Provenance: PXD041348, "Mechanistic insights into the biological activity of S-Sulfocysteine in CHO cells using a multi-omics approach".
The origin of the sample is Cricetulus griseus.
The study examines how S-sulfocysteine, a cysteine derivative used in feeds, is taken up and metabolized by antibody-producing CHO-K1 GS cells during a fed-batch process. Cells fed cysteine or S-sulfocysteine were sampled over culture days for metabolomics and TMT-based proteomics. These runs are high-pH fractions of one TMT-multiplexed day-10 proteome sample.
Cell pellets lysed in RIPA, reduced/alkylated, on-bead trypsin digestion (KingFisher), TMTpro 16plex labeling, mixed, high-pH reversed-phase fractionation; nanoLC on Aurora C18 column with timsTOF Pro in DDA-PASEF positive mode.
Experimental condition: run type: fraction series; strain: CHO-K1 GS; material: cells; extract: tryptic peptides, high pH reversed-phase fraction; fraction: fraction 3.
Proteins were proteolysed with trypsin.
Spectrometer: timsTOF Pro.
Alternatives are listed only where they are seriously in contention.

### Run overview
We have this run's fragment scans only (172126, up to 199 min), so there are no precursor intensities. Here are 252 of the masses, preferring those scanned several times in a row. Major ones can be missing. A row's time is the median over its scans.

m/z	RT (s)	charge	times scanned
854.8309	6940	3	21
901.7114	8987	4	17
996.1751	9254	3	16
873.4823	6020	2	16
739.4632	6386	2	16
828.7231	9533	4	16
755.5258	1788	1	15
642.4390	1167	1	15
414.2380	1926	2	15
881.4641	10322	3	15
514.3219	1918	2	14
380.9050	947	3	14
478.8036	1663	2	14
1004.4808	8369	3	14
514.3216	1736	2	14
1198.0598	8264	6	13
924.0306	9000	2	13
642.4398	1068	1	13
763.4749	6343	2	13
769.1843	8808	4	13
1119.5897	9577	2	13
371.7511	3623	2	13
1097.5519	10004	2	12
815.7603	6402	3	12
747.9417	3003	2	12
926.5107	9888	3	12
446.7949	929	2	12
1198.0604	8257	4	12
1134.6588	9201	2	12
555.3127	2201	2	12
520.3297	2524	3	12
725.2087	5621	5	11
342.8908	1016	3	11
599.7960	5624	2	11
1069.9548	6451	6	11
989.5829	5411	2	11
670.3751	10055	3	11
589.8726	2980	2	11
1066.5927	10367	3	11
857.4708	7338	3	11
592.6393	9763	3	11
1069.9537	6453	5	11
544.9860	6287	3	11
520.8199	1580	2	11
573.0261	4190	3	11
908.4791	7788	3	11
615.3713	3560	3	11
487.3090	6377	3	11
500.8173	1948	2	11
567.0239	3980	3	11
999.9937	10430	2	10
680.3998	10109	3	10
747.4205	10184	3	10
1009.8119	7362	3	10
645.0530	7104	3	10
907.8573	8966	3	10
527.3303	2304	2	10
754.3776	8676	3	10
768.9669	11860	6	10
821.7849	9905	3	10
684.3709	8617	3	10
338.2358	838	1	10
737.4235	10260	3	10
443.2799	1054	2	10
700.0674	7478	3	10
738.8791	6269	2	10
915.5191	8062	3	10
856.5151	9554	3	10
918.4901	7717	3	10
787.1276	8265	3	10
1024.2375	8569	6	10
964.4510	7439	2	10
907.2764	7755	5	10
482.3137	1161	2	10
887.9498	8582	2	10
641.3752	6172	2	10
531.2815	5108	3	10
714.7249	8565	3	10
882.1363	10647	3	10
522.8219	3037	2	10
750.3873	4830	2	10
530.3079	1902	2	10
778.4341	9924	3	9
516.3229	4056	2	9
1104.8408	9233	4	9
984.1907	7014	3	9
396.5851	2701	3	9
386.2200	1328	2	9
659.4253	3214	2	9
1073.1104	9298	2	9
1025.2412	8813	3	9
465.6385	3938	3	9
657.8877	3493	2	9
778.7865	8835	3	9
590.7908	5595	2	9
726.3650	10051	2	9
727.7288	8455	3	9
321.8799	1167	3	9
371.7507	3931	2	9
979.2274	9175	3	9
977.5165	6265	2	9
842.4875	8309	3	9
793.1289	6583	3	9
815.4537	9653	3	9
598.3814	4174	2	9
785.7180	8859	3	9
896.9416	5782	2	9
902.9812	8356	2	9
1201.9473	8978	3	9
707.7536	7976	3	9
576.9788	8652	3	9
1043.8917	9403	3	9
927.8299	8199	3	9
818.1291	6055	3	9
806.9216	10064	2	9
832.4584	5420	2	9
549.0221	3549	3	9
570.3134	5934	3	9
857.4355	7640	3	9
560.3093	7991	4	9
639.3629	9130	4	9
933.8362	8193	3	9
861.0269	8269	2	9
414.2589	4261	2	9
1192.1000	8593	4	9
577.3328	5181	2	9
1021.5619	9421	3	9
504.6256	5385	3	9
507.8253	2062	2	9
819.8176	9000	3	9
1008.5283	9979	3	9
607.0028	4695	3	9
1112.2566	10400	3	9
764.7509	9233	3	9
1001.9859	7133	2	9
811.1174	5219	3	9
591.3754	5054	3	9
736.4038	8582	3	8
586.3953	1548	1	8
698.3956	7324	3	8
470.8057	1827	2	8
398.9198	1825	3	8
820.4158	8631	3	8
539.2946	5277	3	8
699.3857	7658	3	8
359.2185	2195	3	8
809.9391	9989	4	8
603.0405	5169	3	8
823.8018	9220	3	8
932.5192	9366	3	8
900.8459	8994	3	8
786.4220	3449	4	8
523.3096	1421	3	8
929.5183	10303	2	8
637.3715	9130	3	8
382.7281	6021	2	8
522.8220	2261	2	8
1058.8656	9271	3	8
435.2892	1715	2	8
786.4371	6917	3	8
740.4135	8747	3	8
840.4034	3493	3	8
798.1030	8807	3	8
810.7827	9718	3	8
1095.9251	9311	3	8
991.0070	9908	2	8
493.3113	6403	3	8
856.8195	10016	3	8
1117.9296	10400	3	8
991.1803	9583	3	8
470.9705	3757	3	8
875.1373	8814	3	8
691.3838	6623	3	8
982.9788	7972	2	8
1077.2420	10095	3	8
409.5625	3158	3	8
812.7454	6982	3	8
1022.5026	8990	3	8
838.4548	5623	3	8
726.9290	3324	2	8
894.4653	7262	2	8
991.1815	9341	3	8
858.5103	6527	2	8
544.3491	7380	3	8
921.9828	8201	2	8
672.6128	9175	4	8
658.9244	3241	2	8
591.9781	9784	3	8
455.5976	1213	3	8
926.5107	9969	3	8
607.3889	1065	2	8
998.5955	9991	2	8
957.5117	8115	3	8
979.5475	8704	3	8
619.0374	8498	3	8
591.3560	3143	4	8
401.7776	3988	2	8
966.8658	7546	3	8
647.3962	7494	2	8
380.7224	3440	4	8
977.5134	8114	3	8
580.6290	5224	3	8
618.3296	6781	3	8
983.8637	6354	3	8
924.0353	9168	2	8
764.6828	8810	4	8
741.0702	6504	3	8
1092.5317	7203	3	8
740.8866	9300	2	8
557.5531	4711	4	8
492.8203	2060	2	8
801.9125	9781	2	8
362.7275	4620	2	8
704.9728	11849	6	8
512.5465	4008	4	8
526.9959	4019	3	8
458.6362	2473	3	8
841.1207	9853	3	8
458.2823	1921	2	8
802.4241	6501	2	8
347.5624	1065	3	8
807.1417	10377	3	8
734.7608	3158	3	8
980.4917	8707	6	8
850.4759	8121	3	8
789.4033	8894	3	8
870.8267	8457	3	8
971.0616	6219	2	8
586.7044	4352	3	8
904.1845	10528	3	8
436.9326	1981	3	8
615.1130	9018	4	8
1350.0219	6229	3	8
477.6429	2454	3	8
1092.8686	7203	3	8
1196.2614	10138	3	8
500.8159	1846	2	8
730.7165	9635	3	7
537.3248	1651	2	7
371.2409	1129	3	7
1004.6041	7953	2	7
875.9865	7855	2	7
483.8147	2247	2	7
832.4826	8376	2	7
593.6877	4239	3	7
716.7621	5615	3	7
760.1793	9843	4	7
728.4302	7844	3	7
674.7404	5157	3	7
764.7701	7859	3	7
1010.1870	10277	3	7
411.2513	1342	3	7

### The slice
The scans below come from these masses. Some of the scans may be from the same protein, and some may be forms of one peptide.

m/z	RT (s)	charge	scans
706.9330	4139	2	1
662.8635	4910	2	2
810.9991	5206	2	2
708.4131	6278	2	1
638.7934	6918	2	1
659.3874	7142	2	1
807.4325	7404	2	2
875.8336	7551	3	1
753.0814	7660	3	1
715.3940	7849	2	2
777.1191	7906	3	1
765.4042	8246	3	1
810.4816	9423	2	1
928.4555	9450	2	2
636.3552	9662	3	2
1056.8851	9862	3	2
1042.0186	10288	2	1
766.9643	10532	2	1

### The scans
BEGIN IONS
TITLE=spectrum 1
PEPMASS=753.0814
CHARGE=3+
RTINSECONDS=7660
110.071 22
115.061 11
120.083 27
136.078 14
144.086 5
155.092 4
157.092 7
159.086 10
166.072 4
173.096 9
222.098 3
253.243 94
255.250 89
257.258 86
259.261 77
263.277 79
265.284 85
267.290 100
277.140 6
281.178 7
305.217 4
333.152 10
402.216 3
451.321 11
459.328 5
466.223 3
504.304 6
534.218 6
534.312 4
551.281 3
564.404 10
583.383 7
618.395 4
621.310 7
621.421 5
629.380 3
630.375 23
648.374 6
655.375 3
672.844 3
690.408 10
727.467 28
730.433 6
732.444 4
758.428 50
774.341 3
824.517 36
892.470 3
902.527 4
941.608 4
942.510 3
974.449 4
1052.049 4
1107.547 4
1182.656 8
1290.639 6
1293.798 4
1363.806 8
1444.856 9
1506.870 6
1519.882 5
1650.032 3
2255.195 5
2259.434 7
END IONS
Peptide candidates:
1. [TMTpro]-PLDQPSSFDAAPYIK[TMTpro]	confident, 99%
Fragment ions:
  120.083 F immonium
  136.078 Y immonium
  451.321 y1
  564.404 y2
  630.375 b3
  727.467 y3
  758.428 b4
  824.517 y4
  942.510 b6

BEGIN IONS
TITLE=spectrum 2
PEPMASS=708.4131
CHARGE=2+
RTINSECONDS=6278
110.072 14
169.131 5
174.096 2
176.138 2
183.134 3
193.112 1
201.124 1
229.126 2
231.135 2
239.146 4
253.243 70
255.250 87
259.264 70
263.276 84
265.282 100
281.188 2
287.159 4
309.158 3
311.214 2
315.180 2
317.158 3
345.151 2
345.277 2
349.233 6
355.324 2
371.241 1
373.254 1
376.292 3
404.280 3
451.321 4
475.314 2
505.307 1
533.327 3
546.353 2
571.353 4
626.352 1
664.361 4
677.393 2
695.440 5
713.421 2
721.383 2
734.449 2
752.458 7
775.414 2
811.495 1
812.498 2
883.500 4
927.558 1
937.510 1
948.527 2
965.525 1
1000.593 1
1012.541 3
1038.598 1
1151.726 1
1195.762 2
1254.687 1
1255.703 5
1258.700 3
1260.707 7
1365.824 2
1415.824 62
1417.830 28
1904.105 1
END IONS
Peptide candidates:
1. [TMTpro]-VEMGPFK[TMTpro]	tentative, 55%
2. something else	tentative, 45%
Fragment ions:
  376.292 a1
  404.280 b1
  451.321 y1
  533.327 b2
  664.361 b3
  695.440 y3
  721.383 b4
  734.449 y4-18
  752.458 y4
  883.500 y5
  1012.541 y6
  1415.824 parent

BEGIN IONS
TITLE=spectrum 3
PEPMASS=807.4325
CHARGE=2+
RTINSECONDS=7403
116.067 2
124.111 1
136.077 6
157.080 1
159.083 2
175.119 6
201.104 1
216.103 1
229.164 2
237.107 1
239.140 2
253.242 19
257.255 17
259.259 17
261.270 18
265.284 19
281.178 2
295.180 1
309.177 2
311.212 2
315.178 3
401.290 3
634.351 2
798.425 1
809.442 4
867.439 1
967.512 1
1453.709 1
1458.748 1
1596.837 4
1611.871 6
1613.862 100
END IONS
Peptide candidates:
1. [TMTpro]-TNNLGYMDLLR	leaning, 80%
2. something else	doubtful, 20%
Fragment ions:
  136.077 Y immonium
  175.119 y1
  315.178 y5-18^2
  401.290 y3
  634.351 b3
  798.425 parent-18^2
  867.439 y7
  967.512 b6
  1613.862 parent

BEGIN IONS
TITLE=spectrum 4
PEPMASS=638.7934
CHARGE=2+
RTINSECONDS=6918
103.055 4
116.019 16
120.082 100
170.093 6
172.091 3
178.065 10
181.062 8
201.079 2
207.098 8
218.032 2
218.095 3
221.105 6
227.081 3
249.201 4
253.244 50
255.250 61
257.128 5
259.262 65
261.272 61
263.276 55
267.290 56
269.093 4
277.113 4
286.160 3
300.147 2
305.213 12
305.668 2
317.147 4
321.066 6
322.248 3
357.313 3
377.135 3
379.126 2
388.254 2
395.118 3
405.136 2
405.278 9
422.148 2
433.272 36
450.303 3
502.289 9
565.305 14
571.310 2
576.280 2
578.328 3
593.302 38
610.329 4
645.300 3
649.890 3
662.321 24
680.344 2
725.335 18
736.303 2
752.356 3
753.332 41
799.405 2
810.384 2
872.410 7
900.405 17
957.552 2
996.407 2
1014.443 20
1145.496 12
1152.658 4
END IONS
Peptide candidates:
1. [TMTpro]-QC[Carbamidomethyl]C[Carbamidomethyl]FNML	fairly confident, 95%
Fragment ions:
  120.082 F immonium
  305.213 intact tag
  405.278 a1
  422.148 int(C[Carbamidomethyl]FN)
  433.272 b1
  565.305 a2
  576.280 b2-17
  593.302 b2
  725.335 a3
  736.303 b3-17
  753.332 b3
  872.410 a4
  900.405 b4
  1014.443 b5

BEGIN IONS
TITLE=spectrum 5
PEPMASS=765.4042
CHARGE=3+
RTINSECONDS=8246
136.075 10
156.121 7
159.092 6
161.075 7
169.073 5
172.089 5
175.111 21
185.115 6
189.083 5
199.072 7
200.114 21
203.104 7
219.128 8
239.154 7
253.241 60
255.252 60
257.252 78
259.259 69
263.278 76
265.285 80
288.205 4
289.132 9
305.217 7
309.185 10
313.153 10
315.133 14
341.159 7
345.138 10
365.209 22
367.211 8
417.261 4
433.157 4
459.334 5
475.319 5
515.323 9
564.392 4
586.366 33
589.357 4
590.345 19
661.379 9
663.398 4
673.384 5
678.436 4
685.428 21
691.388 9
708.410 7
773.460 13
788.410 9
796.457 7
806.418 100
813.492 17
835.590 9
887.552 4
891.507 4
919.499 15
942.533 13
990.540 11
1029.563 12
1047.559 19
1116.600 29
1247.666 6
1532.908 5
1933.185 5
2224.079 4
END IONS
Peptide candidates:
1. [TMTpro]-IGDTDLAGMSSEQVAQVLR	confident, 99%
Fragment ions:
  288.205 y2
  345.138 int(SEQ)
  475.319 b2
  515.323 y4
  586.366 y5
  590.345 b3
  663.398 a4
  673.384 b4-18
  685.428 y6
  691.388 b4
  788.410 b5-18
  796.457 y7-17
  806.418 b5
  813.492 y7
  891.507 a6
  919.499 b6
  942.533 y8
  990.540 b7
  1029.563 y9
  1047.559 b8
  1116.600 y10

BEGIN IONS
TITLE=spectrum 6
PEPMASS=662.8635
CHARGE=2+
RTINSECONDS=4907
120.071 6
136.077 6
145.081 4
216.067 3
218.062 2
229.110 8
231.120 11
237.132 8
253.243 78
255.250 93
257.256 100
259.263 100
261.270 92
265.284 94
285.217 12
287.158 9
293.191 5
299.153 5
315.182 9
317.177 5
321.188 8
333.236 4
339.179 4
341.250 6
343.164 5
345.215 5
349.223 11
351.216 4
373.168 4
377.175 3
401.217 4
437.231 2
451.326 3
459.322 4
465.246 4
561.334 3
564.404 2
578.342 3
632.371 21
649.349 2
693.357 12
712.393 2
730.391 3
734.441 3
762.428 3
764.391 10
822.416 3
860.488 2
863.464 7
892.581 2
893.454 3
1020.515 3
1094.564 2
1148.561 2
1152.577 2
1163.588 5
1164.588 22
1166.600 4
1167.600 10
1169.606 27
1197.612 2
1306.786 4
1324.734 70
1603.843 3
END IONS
Peptide candidates:
1. [TMTpro]-C[Carbamidomethyl]LDAVVSTR	fairly confident, 90%
Fragment ions:
  465.246 b1
  561.334 y5
  632.371 y6
  693.357 b3
  764.391 b4
  860.488 y8
  863.464 b5

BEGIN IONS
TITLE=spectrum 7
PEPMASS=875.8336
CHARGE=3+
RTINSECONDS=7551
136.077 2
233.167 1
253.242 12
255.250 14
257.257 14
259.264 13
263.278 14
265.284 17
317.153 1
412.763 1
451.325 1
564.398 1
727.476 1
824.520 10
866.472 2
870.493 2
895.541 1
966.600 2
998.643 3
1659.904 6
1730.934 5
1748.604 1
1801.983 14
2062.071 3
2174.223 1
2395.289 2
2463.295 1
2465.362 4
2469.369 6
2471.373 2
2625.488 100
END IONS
Relative to scan 1, this peptide measures about 368.26 Da heavier. The peaks in common include scan 1's y1, y2, y3 and y4. Shifted by that mass: that scan's b3 to 998.643 (b6 here).
Peptide candidates:
1. [TMTpro]-VIRPLDQPSSFDAAPYIK[TMTpro]	fairly confident, 90%
Fragment ions:
  136.077 Y immonium
  412.763 y4^2
  451.325 y1
  564.398 y2
  727.476 y3
  824.520 y4
  895.541 y5
  966.600 y6
  998.643 b6
  1659.904 b12
  1730.934 b13
  1801.983 b14
  2062.071 b16
  2625.488 parent

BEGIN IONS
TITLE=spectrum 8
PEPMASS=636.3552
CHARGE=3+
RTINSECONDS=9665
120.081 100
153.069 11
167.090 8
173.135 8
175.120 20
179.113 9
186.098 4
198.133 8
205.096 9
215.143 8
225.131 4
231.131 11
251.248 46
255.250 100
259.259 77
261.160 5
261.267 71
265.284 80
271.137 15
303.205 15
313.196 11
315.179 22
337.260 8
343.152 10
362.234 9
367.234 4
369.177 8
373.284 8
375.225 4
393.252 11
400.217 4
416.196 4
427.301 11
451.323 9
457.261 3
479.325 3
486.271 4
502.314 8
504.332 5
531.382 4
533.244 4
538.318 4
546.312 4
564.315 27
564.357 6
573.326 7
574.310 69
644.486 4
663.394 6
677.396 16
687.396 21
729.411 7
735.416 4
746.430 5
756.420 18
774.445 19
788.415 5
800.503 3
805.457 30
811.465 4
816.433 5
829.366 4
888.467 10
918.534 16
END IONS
Peptide candidates:
1. [TMTpro]-GPDLSNTLQIFLER	confident, 99%
Fragment ions:
  120.081 F immonium
  175.120 y1
  362.234 b1
  400.217 y3-17
  546.312 a3
  564.315 y4
  574.310 b3
  677.396 y5
  687.396 b4
  746.430 a5
  756.420 b5-18
  774.445 b5
  788.415 y6-17
  805.457 y6
  888.467 b6
  918.534 y7

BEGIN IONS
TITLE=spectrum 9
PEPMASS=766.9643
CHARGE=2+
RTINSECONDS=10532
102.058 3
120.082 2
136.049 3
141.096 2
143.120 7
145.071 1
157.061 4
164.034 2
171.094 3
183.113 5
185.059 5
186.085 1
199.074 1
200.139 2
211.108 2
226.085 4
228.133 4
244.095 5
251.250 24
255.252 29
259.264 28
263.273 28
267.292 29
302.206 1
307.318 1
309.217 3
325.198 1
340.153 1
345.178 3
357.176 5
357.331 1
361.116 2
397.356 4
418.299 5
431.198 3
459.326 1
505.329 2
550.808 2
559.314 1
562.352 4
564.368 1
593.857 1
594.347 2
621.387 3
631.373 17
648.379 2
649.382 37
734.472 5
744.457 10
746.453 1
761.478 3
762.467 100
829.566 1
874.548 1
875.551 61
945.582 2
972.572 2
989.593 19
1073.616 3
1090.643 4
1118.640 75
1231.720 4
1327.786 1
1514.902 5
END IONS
Peptide candidates:
1. [TMTpro]-ISGSILNELIGL	confident, 99%
Fragment ions:
  200.139 int(LN-28)
  228.133 int(LN)
  302.206 y3
  345.178 int(SGSI)
  357.176 int(LNE)
  418.299 b1
  505.329 b2
  562.352 b3
  621.387 a4
  631.373 b4-18
  649.382 b4
  734.472 a5
  744.457 b5-18
  762.467 b5
  875.551 b6
  972.572 b7-17
  989.593 b7
  1090.643 a8
  1118.640 b8
  1231.720 b9
  1327.786 b10-17

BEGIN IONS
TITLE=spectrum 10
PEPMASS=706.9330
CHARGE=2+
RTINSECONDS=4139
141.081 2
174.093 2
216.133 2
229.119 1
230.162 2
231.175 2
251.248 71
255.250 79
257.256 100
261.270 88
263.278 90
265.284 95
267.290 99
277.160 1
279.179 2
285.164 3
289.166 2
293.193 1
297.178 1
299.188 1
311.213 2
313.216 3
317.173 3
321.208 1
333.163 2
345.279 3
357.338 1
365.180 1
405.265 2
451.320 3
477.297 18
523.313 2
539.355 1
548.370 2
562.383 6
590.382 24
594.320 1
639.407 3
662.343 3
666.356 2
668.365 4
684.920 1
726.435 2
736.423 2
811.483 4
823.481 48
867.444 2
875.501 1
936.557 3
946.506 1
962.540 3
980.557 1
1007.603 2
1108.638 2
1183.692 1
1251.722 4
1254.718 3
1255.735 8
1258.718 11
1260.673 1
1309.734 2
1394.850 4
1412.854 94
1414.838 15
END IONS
Peptide candidates:
1. [TMTpro]-TAIPSTSK[TMTpro]	fairly confident, 90%
Fragment ions:
  451.320 y1
  477.297 b2
  562.383 a3
  590.382 b3
  639.407 y3
  726.435 y4
  823.481 y5
  875.501 b6
  936.557 y6
  962.540 b7
  1007.603 y7
  1412.854 parent

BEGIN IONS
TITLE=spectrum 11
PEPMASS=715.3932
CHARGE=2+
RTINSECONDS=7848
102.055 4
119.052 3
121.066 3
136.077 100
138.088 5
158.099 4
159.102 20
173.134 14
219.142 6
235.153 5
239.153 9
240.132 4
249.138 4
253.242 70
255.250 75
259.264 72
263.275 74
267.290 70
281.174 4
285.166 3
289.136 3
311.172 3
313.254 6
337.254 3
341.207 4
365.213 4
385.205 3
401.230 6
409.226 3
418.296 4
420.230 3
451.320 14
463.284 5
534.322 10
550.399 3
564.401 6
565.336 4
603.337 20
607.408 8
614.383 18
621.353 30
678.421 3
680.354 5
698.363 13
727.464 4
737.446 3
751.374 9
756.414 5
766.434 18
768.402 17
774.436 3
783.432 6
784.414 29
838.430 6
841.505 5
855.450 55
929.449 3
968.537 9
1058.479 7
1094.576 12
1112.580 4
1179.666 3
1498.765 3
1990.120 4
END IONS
Peptide candidates:
1. [TMTpro]-SAASYALGSISV	confident, 99%
Fragment ions:
  136.077 Y immonium
  463.284 b2
  534.322 b3
  603.337 b4-18
  621.353 b4
  784.414 b5
  855.450 b6
  968.537 b7
  1094.576 b9-18
  1112.580 b9

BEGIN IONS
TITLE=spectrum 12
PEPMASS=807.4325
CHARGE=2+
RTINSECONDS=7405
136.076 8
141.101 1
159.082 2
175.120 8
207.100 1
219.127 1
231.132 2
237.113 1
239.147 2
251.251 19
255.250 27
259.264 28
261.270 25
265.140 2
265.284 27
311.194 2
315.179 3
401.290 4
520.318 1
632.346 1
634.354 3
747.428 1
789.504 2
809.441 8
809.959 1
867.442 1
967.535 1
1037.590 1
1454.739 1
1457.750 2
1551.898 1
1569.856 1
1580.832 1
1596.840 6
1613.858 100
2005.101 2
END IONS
Peptide candidates:
1. [TMTpro]-TNNLGYMDLLR	leaning, 80%
2. something else	doubtful, 20%
Fragment ions:
  136.076 Y immonium
  175.120 y1
  315.179 y5-18^2
  401.290 y3
  520.318 b2
  634.354 b3
  747.428 b4
  867.442 y7
  967.535 b6

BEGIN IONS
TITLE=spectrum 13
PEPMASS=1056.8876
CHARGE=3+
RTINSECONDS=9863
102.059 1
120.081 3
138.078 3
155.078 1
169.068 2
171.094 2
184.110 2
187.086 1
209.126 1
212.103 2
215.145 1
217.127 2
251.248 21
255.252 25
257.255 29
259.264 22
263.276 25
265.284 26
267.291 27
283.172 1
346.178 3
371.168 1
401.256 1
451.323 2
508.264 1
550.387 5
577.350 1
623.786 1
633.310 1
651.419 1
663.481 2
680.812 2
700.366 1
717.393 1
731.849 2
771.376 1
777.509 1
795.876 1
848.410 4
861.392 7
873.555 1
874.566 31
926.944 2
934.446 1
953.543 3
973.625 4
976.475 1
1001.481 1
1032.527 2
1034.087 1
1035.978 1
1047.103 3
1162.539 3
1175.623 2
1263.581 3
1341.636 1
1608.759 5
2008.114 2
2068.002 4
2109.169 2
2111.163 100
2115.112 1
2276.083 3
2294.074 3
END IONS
Peptide candidates:
1. [TMTpro]-PDAMEQGETPFTMLQSQVPNIVK[TMTpro]	confident, 99%
Fragment ions:
  120.081 F immonium
  451.323 y1
  550.387 y2
  663.481 y3
  777.509 y4
  848.410 b5
  874.566 y5
  953.543 y14^2
  973.625 y6
  976.475 b6
  1162.539 b8
  1263.581 b9
  1608.759 b12
  2068.002 b16

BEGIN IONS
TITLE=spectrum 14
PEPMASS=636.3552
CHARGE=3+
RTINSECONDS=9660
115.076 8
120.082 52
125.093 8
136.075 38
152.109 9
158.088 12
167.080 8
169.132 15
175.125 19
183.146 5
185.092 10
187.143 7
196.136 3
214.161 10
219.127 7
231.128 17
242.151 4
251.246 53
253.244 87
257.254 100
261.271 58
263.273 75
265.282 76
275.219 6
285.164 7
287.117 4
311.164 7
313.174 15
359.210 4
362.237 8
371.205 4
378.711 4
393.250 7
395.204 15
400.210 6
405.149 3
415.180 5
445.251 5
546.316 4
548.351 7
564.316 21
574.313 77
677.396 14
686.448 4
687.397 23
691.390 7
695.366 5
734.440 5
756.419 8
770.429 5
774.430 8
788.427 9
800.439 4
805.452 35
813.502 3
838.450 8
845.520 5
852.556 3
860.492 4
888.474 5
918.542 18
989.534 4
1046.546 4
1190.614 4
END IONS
The same precursor as scan 8 and at about the same time. Recurring here: scan 8's b3, b4, b5, b6, y4, y5, y6 and y7.
Peptide candidates:
1. [TMTpro]-GPDLSNTLQIFLER	confident, 99%
Fragment ions:
  120.082 F immonium
  362.237 b1
  445.251 y11^3
  546.316 a3
  564.316 y4
  574.313 b3
  677.396 y5
  687.397 b4
  756.419 b5-18
  774.430 b5
  788.427 y6-17
  805.452 y6
  888.474 b6
  918.542 y7
  989.534 b7

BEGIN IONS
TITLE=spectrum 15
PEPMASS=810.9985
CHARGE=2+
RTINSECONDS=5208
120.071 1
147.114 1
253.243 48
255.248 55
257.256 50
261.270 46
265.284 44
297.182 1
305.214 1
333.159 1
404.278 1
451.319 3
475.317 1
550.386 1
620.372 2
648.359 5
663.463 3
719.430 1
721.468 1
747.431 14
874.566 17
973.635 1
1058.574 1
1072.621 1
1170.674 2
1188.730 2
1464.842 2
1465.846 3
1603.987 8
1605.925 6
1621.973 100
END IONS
Against scan 13, this peptide measures about 1547.66 Da lighter. Shared peaks include scan 13's y1, y2, y5 and y6.
Peptide candidates:
1. [TMTpro]-QSQVPNIVK[TMTpro]	fairly confident, 90%
Fragment ions:
  305.214 intact tag
  451.319 y1
  550.386 y2
  620.372 a3
  648.359 b3
  663.463 y3
  747.431 b4
  874.566 y5
  973.635 y6
  1170.674 b8
  1188.730 y8

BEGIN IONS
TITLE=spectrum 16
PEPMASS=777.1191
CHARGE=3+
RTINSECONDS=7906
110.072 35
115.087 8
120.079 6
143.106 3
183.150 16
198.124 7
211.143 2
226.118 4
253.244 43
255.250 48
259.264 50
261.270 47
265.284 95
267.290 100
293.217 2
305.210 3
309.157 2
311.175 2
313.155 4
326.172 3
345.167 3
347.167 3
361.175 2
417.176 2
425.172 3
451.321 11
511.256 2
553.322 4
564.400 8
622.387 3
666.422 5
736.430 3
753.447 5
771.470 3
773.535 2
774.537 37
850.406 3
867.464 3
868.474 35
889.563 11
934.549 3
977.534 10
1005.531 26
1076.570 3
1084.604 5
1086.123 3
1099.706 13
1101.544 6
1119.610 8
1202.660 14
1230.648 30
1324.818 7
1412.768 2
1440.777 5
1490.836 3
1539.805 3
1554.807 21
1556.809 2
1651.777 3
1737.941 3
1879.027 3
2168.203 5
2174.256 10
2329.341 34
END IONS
Peptide candidates:
1. [TMTpro]-FTISDHPQPIDPLLK[TMTpro]	confident, 99%
Fragment ions:
  110.072 H immonium
  120.079 F immonium
  326.172 int(PID)
  451.321 y1
  553.322 b2
  564.400 y2
  666.422 b3
  753.447 b4
  774.537 y4
  868.474 b5
  889.563 y5
  977.534 a6
  1005.531 b6
  1099.706 y7
  1230.648 b8
  1324.818 y9
  1440.777 b10
  1879.027 b14
  2329.341 parent

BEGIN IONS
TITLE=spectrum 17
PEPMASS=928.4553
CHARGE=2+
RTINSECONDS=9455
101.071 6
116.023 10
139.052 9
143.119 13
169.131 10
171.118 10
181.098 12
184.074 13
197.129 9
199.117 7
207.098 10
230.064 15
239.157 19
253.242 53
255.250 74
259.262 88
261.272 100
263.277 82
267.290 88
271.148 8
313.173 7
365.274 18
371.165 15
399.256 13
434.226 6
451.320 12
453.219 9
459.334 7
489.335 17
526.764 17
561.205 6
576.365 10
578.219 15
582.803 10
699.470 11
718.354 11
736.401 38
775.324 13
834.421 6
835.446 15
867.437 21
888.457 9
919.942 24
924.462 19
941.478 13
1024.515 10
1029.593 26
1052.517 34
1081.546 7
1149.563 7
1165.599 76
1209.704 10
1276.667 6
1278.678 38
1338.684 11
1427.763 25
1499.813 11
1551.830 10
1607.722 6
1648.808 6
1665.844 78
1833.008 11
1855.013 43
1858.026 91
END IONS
Peptide candidates:
1. [TMTpro]-AISC[Carbamidomethyl]MGQIIC[Carbamidomethyl]NLGD	confident, 99%
Fragment ions:
  101.071 Q immonium
  489.335 b2
  576.365 b3
  578.219 y5
  736.401 b4
  867.437 b5
  919.942 parent-17^2
  924.462 b6
  1024.515 a7
  1052.517 b7
  1165.599 b8
  1278.678 b9
  1648.808 b12-17
  1665.844 b12

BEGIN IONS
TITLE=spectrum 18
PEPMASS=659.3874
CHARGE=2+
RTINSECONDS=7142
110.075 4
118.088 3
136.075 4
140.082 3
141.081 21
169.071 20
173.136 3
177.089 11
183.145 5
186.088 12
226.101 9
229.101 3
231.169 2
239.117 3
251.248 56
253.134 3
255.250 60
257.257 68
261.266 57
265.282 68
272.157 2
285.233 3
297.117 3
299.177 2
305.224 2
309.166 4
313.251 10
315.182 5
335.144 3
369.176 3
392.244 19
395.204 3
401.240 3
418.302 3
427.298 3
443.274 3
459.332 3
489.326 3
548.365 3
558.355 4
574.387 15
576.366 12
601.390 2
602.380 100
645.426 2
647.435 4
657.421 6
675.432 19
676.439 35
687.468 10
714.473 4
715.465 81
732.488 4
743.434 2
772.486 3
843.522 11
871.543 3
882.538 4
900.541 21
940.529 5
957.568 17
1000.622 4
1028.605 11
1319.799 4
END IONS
Peptide candidates:
1. [TMTpro]-SPLLQGGALSA	confident, 99%
Fragment ions:
  177.089 y2
  186.088 int(GGA)
  272.157 y3-18
  392.244 b1
  574.387 a3
  602.380 b3
  687.468 a4
  715.465 b4
  843.522 b5
  882.538 b6-18
  900.541 b6
  940.529 b7-17
  957.568 b7
  1028.605 b8

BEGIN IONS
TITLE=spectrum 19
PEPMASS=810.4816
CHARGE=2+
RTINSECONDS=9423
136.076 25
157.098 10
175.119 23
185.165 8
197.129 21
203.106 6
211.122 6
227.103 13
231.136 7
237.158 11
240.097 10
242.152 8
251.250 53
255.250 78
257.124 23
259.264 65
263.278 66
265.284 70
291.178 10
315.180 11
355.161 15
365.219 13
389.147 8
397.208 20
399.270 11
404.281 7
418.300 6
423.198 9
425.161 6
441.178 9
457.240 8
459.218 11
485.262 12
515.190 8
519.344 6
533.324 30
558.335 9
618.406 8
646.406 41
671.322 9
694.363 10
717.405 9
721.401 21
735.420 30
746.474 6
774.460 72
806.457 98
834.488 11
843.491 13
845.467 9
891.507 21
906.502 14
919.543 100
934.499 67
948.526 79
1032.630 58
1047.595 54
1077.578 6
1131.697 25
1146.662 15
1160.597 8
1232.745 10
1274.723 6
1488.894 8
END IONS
Peptide candidates:
1. [TMTpro]-ITSEALLVTQQL	confident, 99%
Fragment ions:
  242.152 y2-18
  418.300 b1
  457.240 int(VTQQ)
  519.344 b2
  717.405 b4-18
  735.420 b4
  806.457 b5
  919.543 b6
  1032.630 b7
  1131.697 b8
  1232.745 b9

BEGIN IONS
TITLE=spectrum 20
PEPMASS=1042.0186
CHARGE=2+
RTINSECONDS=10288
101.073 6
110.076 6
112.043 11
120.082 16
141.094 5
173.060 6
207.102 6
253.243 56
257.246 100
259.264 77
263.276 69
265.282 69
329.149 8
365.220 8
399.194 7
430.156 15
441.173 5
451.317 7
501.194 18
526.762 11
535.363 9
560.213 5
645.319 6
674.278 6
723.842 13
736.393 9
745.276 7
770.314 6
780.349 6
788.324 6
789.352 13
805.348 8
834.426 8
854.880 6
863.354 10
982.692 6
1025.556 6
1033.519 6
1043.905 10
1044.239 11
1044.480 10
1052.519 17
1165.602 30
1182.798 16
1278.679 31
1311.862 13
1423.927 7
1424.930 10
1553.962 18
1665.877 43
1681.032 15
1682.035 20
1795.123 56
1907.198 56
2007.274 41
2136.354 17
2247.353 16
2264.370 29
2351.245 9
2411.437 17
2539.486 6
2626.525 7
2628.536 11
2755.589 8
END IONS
Against scan 17, this peptide measures about 227.13 Da heavier. Recurring here: scan 17's b4, b7, b8 and b9. Shifted by that mass: that scan's y5 to 805.348 (y7 here).
Peptide candidates:
1. [TMTpro]-AISC[Carbamidomethyl]MGQIIC[Carbamidomethyl]NLGDNL	fairly confident, 85%
2. something else	doubtful, 15%
Fragment ions:
  645.319 y6
  736.393 b4
  788.324 y7-17
  805.348 y7
  1052.519 b7
  1165.602 b8
  1278.679 b9

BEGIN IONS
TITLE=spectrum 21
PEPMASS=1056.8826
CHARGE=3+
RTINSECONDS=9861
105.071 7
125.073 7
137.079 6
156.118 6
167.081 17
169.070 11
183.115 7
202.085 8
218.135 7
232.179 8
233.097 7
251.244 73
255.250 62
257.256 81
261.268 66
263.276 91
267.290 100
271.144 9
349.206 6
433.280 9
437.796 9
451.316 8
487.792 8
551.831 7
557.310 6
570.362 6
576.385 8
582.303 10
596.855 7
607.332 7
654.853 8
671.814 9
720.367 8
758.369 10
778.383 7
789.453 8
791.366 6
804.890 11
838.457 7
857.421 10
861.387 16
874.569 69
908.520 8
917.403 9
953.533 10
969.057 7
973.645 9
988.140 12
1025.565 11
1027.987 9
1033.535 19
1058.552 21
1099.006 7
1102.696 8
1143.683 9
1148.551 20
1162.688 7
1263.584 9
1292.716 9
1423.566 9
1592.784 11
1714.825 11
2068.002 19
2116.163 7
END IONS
Peptide candidates:
1. [TMTpro]-PDAMEQGETPFTMLQSQVPNIVK[TMTpro]	doubtful, 25%
2. something else	leaning, 75%
Fragment ions:
  437.796 y5^2
  451.316 y1
  874.569 y5
  953.533 y14^2
  973.645 y6
  1263.584 b9
  2068.002 b16

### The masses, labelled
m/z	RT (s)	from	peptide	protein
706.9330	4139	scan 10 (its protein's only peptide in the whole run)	[TMTpro]-TAIPSTSK[TMTpro]	Manbal (rests on one peptide)
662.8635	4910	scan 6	[TMTpro]-C[Carbamidomethyl]LDAVVSTR	Cand1
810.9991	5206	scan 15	[TMTpro]-QSQVPNIVK[TMTpro]	Cand1
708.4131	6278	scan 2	[TMTpro]-VEMGPFK[TMTpro] (uncertain)	Cand1, if the peptide is right
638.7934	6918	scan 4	[TMTpro]-QC[Carbamidomethyl]C[Carbamidomethyl]FNML	Cand1
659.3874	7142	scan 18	[TMTpro]-SPLLQGGALSA	Cand1
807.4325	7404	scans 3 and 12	[TMTpro]-TNNLGYMDLLR (uncertain)	Cand1, if the peptide is right
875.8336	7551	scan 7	[TMTpro]-VIRPLDQPSSFDAAPYIK[TMTpro]	Cand1
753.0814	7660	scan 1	[TMTpro]-PLDQPSSFDAAPYIK[TMTpro]	Cand1
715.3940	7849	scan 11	[TMTpro]-SAASYALGSISV	Cand1
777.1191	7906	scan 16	[TMTpro]-FTISDHPQPIDPLLK[TMTpro]	Cand1
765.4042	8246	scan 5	[TMTpro]-IGDTDLAGMSSEQVAQVLR	Mpdz
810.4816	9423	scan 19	[TMTpro]-ITSEALLVTQQL	Cand1
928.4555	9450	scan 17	[TMTpro]-AISC[Carbamidomethyl]MGQIIC[Carbamidomethyl]NLGD	Cand1
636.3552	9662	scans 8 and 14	[TMTpro]-GPDLSNTLQIFLER	Cand1
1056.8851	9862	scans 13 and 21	[TMTpro]-PDAMEQGETPFTMLQSQVPNIVK[TMTpro]	Cand1
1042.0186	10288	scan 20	[TMTpro]-AISC[Carbamidomethyl]MGQIIC[Carbamidomethyl]NLGDNL	Cand1
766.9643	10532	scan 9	[TMTpro]-ISGSILNELIGL	Cand1

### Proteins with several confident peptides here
- Scans 1, 4, 6, 7, 8, 9, 11, 13, 14, 15, 16, 17, 18, 19 and 20: 14 peptides of Cullin-associated NEDD8-dissociated protein 1 isoform X2 (Cand1, A0A9J7F529). These scans cover residues 356-364, 415-437, 452-458, 535-546, 549-566, 589-618, 730-741, 744-754, 874-885 and 991-1005 of its 1230 residues. Scans 2, 3, 12 and 21 may belong here too.